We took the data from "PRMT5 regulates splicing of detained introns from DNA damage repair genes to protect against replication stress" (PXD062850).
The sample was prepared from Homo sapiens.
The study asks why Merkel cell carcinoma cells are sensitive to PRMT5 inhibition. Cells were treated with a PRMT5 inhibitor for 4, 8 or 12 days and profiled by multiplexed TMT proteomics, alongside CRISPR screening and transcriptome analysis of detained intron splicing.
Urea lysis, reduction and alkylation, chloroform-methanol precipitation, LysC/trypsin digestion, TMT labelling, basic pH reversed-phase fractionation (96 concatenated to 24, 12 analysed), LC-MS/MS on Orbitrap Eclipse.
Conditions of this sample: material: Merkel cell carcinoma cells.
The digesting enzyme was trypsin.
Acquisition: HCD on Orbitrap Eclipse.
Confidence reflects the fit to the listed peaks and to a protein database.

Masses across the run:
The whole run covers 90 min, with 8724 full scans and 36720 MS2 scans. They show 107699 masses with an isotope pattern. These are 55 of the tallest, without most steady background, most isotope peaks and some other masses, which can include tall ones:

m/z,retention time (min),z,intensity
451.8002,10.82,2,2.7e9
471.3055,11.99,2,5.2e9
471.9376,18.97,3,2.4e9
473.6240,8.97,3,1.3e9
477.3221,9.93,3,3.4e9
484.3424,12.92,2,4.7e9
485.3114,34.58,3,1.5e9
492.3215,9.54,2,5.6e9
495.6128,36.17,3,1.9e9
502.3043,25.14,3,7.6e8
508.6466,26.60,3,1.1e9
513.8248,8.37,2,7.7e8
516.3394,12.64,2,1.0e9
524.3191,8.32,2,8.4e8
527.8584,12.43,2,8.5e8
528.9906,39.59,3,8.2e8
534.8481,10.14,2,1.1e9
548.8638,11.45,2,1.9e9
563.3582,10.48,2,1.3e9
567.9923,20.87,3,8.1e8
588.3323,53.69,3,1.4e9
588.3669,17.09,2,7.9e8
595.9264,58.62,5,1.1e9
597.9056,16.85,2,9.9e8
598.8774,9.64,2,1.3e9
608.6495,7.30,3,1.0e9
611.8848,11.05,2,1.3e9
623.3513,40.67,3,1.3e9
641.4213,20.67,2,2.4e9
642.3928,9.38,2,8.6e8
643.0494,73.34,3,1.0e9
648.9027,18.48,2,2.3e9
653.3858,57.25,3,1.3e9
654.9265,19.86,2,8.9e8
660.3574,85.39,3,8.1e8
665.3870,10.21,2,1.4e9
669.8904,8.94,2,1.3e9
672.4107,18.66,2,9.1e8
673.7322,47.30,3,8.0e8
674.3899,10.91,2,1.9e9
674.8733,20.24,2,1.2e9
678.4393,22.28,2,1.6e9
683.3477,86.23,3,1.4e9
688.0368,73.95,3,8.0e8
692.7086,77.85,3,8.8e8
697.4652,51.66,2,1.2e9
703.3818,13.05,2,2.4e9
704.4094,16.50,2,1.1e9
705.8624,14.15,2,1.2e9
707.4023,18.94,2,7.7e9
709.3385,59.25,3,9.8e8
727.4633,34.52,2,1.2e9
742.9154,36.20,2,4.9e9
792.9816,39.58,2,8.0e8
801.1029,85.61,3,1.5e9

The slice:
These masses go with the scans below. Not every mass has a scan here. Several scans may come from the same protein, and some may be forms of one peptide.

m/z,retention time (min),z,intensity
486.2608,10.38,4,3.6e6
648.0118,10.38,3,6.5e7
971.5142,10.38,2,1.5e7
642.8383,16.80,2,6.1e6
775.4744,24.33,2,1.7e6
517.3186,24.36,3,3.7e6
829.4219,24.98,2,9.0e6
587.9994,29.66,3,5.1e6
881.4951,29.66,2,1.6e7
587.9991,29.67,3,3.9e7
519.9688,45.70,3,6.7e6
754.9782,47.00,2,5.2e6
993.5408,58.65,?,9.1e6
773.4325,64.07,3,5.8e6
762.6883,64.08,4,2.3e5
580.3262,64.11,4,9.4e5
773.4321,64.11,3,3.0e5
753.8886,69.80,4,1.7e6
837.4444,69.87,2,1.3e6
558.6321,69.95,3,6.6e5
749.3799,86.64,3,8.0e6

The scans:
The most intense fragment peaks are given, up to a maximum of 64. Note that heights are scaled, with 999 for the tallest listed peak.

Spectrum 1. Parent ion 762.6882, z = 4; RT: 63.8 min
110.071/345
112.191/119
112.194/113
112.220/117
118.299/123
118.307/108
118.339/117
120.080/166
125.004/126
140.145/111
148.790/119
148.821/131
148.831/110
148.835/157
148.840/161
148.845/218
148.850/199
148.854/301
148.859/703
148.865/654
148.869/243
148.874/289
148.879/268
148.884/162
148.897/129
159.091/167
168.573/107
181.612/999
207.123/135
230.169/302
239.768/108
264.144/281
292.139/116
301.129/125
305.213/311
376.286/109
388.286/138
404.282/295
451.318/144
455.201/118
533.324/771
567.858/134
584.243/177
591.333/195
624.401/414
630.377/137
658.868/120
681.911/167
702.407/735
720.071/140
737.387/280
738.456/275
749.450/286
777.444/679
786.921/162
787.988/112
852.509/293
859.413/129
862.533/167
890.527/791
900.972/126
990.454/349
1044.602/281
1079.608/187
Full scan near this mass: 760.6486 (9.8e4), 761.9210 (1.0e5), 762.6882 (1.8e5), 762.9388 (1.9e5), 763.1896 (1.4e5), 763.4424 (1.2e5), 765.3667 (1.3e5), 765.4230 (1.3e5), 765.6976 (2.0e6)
Best hit: [+304.2071]-VEPFLPGHYEVLDLK[+304.2071]PN[-17.0265]GK[+304.2071] (70%)
Source protein: Asparagine synthetase [glutamine-hydrolyzing] (ASNS, P08243), if the peptide is right
Peaks accounted for:
imm H	110.071
imm F	120.080
internal-PGH	292.139
internal-HY	301.129
whole tag	305.213
a1	376.286
b1	404.282
y1	451.318
internal-PGHY	455.201
b2	533.324
y5^2+	567.858
internal-PGHYE	584.243
b8^2+	591.333
y6^2+	624.401
b3	630.377
y7^2+	681.911
y4	702.407
y14^3+	720.071
b10^2+	737.387
y8^2+	738.456
a4	749.450
b4	777.444
b11^2+	786.921
y9^2+	787.988
y10^2+	852.509
a5	862.533
b5	890.527
b13^2+	900.972
b7	1044.602
y14^2+	1079.608

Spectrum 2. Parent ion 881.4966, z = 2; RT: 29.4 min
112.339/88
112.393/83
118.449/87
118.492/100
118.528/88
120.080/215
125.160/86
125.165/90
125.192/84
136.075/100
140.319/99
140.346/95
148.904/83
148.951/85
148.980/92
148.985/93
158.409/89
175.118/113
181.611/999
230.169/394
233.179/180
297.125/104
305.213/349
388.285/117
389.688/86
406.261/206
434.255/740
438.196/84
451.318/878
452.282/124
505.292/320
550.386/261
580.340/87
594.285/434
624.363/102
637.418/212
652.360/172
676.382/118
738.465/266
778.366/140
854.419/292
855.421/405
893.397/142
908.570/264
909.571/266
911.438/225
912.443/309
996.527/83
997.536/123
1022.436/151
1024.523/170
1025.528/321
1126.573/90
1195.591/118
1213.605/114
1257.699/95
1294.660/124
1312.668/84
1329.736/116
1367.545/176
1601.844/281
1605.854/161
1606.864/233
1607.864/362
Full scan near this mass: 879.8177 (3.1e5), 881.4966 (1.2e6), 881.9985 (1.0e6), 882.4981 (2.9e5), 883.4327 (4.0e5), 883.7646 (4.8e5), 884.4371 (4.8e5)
Best hit: [+304.2071]-EAFSDGITSVK[+304.2071] (99%)
Source protein: Asparagine synthetase [glutamine-hydrolyzing] (ASNS, P08243)
Peaks accounted for:
imm F	120.080
whole tag	305.213
a1	406.261
b1	434.255
y1	451.318
b2	505.292
y2	550.386
a3	624.363
y3	637.418
b3	652.360
y4	738.465
b5	854.419
y6	908.570
y6 M+1	909.571
b6	911.438
a7	996.527
b7	1024.523
y9	1257.699

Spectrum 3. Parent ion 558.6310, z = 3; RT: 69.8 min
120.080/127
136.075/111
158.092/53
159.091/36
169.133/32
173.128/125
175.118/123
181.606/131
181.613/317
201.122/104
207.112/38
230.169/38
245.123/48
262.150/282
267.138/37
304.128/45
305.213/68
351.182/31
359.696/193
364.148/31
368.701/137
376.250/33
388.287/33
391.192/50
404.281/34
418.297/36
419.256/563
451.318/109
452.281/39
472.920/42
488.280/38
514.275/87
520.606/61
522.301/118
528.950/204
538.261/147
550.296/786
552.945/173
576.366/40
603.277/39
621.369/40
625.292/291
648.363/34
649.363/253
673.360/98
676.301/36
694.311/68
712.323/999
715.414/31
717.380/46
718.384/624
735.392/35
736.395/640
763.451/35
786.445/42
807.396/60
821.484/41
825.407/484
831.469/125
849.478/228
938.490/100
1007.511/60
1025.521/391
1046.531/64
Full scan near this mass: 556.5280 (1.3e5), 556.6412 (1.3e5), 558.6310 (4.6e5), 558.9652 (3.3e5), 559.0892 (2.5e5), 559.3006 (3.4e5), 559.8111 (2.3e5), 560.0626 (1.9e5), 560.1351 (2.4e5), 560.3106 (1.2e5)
Best hit: [+304.2071]-NMVSILSSFESR (99%)
Source protein: Exocyst complex component 7 (EXOC7, Q9UPT5)
Peaks accounted for:
imm F	120.080
y1-17	158.092
internal-SI-28	173.128
y1	175.118
internal-SI	201.122
y2-17	245.123
y2	262.150
whole tag	305.213
internal-SFE	364.148
y3	391.192
b1	419.256
a2	522.301
y4	538.261
b2	550.296
a3	621.369
y5	625.292
b3	649.363
y6-18	694.311
y6	712.323
b4-18	718.384
b4	736.395
y7-18	807.396
a5	821.484
y7	825.407
b5-18	831.469
b5	849.478
y8	938.490
y9-18	1007.511
y9	1025.521

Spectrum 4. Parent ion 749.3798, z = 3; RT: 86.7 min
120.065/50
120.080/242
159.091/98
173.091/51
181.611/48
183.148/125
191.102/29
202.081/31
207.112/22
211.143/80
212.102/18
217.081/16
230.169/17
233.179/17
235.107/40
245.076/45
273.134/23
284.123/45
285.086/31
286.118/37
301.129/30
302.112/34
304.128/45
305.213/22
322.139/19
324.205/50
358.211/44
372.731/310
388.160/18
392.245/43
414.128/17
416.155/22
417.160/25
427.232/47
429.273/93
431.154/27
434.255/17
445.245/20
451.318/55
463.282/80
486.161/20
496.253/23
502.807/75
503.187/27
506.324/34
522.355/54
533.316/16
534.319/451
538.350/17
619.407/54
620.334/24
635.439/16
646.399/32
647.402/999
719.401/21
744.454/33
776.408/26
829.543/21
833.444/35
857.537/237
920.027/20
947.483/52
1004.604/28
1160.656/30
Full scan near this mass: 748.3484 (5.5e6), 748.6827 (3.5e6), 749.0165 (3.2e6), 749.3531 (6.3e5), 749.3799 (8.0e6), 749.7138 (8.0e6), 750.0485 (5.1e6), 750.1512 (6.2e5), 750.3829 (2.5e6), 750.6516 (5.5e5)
Best hit: [+304.2071]-SAALPIFSSFVSNWDEAT (99%)
Source protein: Ribosomal L1 domain-containing protein 1 (RSL1D1, O76021)
Peaks accounted for:
y1	120.065
imm F	120.080
imm W	159.091
y2-18	173.091
internal-LP-28	183.148
y2	191.102
internal-SN	202.081
internal-FS-28	207.112
internal-LP	211.143
internal-DE-28	217.081
internal-FS	235.107
internal-DE	245.076
internal-NW-28	273.134
internal-NW	301.129
internal-WD	302.112
internal-FSS-18	304.128
whole tag	305.213
internal-FSS	322.139
internal-PIF	358.211
internal-SNW	388.160
b1	392.245
internal-NWD	416.155
y4-18	417.160
internal-WDE	431.154
internal-PIFS	445.245
b2	463.282
internal-SNWD	503.187
a3	506.324
b3	534.319
a4	619.407
b4	647.402
b5	744.454
a6	829.543
b6	857.537
b7	1004.604
b9-18	1160.656

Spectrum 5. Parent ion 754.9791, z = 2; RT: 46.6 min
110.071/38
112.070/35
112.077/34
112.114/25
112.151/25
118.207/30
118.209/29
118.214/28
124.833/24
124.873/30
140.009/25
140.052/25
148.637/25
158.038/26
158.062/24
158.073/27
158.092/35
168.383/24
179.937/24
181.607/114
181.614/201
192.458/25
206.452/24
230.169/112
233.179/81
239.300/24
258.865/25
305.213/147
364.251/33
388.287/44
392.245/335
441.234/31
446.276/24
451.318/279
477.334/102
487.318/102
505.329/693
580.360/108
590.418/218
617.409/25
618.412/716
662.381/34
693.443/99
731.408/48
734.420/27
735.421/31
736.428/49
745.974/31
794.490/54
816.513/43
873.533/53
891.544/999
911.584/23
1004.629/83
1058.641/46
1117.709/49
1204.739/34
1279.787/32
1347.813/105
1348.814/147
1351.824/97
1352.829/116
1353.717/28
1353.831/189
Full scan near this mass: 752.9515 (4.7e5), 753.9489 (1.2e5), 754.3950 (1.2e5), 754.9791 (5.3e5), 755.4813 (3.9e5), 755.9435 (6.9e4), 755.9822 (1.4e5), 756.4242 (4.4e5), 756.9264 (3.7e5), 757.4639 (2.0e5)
Best hit: [+304.2071]-SLIPTLEK[+304.2071] (90%); alternatively [+304.2071]-SLLPTLEK[+304.2071] (10%)
The I/L forms fit the peaks equally well.
Source protein: Pumilio homolog 3 (PUM3, Q15397) (or a close relative)
Peaks accounted for under the best match:
whole tag	305.213
a1	364.251
b1	392.245
internal-PTLE	441.234
y5^2+	446.276
y1	451.318
a2	477.334
b2-18	487.318
b2	505.329
y2	580.360
a3	590.418
b3	618.412
y3	693.443
parent-18^2+	745.974
y4	794.490
b5	816.513
y5-18	873.533
y5	891.544
b6-18	911.584
y6	1004.629
b7	1058.641
y7	1117.709

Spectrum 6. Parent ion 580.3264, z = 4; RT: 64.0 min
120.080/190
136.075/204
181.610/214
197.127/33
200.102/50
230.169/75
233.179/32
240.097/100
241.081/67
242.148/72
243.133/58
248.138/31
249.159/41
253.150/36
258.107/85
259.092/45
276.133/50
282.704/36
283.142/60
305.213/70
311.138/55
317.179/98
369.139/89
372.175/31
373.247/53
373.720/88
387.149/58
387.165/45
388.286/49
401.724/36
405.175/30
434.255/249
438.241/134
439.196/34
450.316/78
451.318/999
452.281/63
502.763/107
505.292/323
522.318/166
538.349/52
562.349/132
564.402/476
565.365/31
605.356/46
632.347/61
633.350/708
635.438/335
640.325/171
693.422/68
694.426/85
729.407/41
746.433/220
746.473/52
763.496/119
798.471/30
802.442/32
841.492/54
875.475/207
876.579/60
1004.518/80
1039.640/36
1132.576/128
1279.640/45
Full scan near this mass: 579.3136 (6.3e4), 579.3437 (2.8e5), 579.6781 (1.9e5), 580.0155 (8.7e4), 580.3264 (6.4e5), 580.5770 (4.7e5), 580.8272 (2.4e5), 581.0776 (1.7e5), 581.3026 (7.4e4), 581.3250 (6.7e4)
Best hit: [+304.2071]-EAQLEEQFYLQALK[+304.2071] (99%)
Source protein: Serine--tRNA ligase, mitochondrial (SARS2, Q9NP81)
Peaks accounted for:
imm F	120.080
imm Y	136.075
internal-AQ	200.102
internal-EQ-18	240.097
internal-EE-18	241.081
internal-QL	242.148
internal-LE	243.133
internal-QF-28	248.138
internal-EQ	258.107
internal-EE	259.092
internal-QF	276.133
y2^2+	282.704
internal-FY-28	283.142
whole tag	305.213
internal-FY	311.138
internal-EEQ-18	369.139
internal-LEE	372.175
internal-EEQ	387.149
internal-EQF-18	387.165
internal-EQF	405.175
b1	434.255
internal-QFY	439.196
y1	451.318
b2	505.292
y2	564.402
a3	605.356
b3	633.350
y3	635.438
b4-17	729.407
b4	746.433
y4-17	746.473
y4	763.496
b5	875.475
y5	876.579
b6	1004.518
y6	1039.640
b7	1132.576
b8	1279.640

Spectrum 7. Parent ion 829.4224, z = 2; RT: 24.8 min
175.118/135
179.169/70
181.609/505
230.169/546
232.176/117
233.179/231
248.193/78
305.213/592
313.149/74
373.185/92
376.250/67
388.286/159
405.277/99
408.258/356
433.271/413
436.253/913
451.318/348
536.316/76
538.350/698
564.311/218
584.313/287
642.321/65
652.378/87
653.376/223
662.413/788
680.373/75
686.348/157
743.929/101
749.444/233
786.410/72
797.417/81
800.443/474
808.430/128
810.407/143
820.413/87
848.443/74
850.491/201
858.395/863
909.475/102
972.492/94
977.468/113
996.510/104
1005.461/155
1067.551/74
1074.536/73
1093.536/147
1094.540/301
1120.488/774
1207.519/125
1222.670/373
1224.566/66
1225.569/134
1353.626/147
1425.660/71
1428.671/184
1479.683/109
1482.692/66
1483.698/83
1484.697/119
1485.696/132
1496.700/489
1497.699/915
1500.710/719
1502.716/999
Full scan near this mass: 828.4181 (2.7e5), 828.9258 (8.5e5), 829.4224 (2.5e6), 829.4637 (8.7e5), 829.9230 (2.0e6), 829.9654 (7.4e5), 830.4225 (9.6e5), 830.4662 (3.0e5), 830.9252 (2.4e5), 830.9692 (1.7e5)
Best hit: [+304.2071]-QMPWPEPQSPR as its M+1 isotope (50%); alternatively [+304.2071]-PEEESEDSK[+304.2071] (5%)
More than one sequence is compatible with the scan.
Source protein: Serine/threonine-protein kinase PAK 6 (PAK6, Q9NQU5), if the peptide is right
Peaks accounted for under the best match:
y1	175.118
whole tag	305.213
a1	405.277
b1	433.271
a2	536.316
b2	564.311
y5	584.313
y7	810.407
parent-17^2+	820.413
y9	1093.536
y9 M+1	1094.540
y10	1224.566
y10 M+1	1225.569

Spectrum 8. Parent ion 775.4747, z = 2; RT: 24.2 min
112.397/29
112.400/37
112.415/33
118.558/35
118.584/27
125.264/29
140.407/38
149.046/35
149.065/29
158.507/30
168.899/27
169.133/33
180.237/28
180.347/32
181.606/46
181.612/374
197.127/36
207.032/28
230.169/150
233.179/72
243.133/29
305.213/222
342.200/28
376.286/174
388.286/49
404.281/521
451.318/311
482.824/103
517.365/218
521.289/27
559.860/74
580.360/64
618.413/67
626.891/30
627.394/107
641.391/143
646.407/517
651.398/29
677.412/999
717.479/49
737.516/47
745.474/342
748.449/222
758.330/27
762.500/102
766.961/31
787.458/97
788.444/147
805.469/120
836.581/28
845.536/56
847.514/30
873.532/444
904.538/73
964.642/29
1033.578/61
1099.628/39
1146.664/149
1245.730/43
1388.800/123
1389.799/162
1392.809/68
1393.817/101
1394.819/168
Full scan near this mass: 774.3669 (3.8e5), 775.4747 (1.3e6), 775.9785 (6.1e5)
Best hit: [+304.2071]-VLEVQPEK[+304.2071] (99%)
Source protein: Pumilio homolog 3 (PUM3, Q15397)
Peaks accounted for:
internal-LE	243.133
whole tag	305.213
internal-LEV	342.200
a1	376.286
b1	404.281
y1	451.318
b2	517.365
y2	580.360
a3	618.413
b3	646.407
y3	677.412
a4	717.479
b4	745.474
parent-17^2+	766.961
y4-18	787.458
y4-17	788.444
y4	805.469
a5	845.536
b5	873.532
y5	904.538
y6	1033.578
b7	1099.628
y7	1146.664

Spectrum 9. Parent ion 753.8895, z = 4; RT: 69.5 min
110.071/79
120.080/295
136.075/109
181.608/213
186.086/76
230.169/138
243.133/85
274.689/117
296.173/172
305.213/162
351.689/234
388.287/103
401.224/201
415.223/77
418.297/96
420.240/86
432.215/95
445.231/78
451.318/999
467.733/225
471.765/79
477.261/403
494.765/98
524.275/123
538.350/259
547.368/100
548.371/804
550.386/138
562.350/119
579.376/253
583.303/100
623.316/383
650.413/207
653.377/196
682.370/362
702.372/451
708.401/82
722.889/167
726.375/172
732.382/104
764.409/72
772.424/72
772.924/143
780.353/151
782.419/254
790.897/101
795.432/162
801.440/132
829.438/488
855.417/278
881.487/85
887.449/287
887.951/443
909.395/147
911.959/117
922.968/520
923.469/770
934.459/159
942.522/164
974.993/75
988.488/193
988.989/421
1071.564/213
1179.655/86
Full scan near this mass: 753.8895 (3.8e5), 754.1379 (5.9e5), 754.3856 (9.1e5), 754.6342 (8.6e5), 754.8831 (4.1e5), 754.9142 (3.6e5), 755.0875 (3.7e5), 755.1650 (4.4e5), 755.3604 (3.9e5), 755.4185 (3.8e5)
Best hit: [+304.2071]-ILQEYVEHQVDDAMMANAAQK[+304.2071] (99%)
Source protein: Asparagine synthetase [glutamine-hydrolyzing] (ASNS, P08243)
Peaks accounted for:
imm H	110.071
imm Y	136.075
whole tag	305.213
b1	418.297
y1	451.318
y2-17	562.350
y2	579.376
y3	650.413
b9^2+	722.889
b10^2+	772.424
b12^2+	887.449
b12^2+ M+1	887.951
b13^2+	922.968
b13^2+ M+1	923.469
b14^2+	988.488
b14^2+ M+1	988.989
b7	1179.655

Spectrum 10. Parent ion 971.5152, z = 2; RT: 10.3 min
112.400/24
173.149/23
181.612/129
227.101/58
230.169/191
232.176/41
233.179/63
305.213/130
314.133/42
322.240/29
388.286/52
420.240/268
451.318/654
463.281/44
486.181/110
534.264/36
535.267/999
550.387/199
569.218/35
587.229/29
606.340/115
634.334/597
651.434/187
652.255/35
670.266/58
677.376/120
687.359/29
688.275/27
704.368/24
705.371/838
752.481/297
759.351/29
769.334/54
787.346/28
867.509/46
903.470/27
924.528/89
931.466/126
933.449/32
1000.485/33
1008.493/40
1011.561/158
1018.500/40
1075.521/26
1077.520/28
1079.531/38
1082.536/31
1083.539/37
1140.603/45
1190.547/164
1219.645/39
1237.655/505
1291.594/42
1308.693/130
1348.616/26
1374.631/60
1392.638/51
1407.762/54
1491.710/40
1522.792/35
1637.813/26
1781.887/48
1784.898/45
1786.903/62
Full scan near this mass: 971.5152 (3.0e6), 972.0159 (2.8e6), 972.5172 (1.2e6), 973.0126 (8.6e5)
Best hit: [+304.2071]-DDVAPESGDTTVK[+304.2071] (99%)
Source protein: Ribosomal L1 domain-containing protein 1 (RSL1D1, O76021)
Peaks accounted for:
internal-PE	227.101
whole tag	305.213
internal-PES	314.133
b1	420.240
y1	451.318
internal-PESGD	486.181
b2	535.267
y2	550.387
internal-PESGDT	587.229
a3	606.340
b3	634.334
y3	651.434
a4	677.376
b4-18	687.359
b4	705.371
y4	752.481
y5	867.509
a6	903.470
y6	924.528
b6	931.466
b7-18	1000.485
y7	1011.561
b7	1018.500
b8	1075.521
y8	1140.603
b9	1190.547
y9-18	1219.645
y9	1237.655
b10	1291.594
y10	1308.693
b11-18	1374.631
b11	1392.638
y11	1407.762
b12	1491.710
y12	1522.792

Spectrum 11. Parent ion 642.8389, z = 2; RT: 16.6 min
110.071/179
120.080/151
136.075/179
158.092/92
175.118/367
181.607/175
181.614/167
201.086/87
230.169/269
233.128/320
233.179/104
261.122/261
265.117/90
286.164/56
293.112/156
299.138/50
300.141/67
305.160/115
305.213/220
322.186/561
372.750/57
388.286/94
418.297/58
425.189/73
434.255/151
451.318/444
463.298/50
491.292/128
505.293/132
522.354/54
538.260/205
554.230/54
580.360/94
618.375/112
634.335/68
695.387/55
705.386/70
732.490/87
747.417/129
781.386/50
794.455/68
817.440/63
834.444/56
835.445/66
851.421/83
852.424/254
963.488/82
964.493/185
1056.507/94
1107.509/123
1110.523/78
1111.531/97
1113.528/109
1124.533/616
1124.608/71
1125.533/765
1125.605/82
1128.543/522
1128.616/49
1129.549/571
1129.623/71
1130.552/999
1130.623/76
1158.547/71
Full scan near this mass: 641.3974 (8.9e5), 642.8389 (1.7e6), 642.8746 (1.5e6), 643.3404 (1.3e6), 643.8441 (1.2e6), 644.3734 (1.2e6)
Best hit: [+304.2071]-EALESEFR (99%)
Source protein: Exocyst complex component 7 (EXOC7, Q9UPT5)
Peaks accounted for:
imm F	120.080
y1-17	158.092
y1	175.118
y4-17^2+	261.122
y2-17	305.160
whole tag	305.213
y2	322.186
b1	434.255
b2	505.293
y4	538.260
b3	618.375
b4	747.417
b5	834.444
y7	851.421
b6	963.488

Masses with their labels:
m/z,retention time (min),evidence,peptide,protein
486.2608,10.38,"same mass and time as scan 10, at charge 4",[+304.2071]-DDVAPESGDTTVK[+304.2071],RSL1D1
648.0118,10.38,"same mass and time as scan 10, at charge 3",[+304.2071]-DDVAPESGDTTVK[+304.2071],RSL1D1
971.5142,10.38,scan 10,[+304.2071]-DDVAPESGDTTVK[+304.2071],RSL1D1
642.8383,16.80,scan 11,[+304.2071]-EALESEFR,EXOC7
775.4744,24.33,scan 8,[+304.2071]-VLEVQPEK[+304.2071],PUM3
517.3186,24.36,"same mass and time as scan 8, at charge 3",[+304.2071]-VLEVQPEK[+304.2071],PUM3
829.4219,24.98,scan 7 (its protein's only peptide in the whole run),[+304.2071]-QMPWPEPQSPR as its M+1 isotope (uncertain),"PAK6, if the peptide is right (rests on one peptide)"
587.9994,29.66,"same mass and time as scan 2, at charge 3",[+304.2071]-EAFSDGITSVK[+304.2071],ASNS
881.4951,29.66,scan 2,[+304.2071]-EAFSDGITSVK[+304.2071],ASNS
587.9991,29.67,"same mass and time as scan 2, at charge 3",[+304.2071]-EAFSDGITSVK[+304.2071],ASNS
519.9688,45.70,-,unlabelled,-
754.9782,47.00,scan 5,[+304.2071]-SLIPTLEK[+304.2071],PUM3 (or a close relative)
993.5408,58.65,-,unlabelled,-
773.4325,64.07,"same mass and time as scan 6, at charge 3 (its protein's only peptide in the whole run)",[+304.2071]-EAQLEEQFYLQALK[+304.2071],SARS2 (rests on one peptide)
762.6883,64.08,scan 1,[+304.2071]-VEPFLPGHYEVLDLK[+304.2071]PN[-17.0265]GK[+304.2071] (uncertain),"ASNS, if the peptide is right"
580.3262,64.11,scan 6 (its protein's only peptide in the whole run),[+304.2071]-EAQLEEQFYLQALK[+304.2071],SARS2 (rests on one peptide)
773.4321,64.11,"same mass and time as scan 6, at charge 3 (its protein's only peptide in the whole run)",[+304.2071]-EAQLEEQFYLQALK[+304.2071],SARS2 (rests on one peptide)
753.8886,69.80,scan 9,[+304.2071]-ILQEYVEHQVDDAMMANAAQK[+304.2071],ASNS
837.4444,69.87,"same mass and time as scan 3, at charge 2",[+304.2071]-NMVSILSSFESR,EXOC7
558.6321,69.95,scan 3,[+304.2071]-NMVSILSSFESR,EXOC7
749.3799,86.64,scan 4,[+304.2071]-SAALPIFSSFVSNWDEAT,RSL1D1

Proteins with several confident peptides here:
- Scans 2 and 9: 2 peptides of Asparagine synthetase [glutamine-hydrolyzing] (ASNS, P08243). These scans cover residues 468-478 and 484-504 of its 561 residues. Scan 1 may belong here too.
- Scans 3 and 11: 2 peptides of Exocyst complex component 7 (EXOC7, Q9UPT5). These scans cover residues 41-52 and 148-155 of its 735 residues.
- Scans 4 and 10: 2 peptides of Ribosomal L1 domain-containing protein 1 (RSL1D1, O76021). These scans cover residues 258-275 and 319-331 of its 490 residues.
- Scans 5 and 8: 2 peptides of Pumilio homolog 3 (PUM3, Q15397). These scans cover residues 294-301 and 624-631 of its 648 residues. 1 of the peptides could also come from a close relative.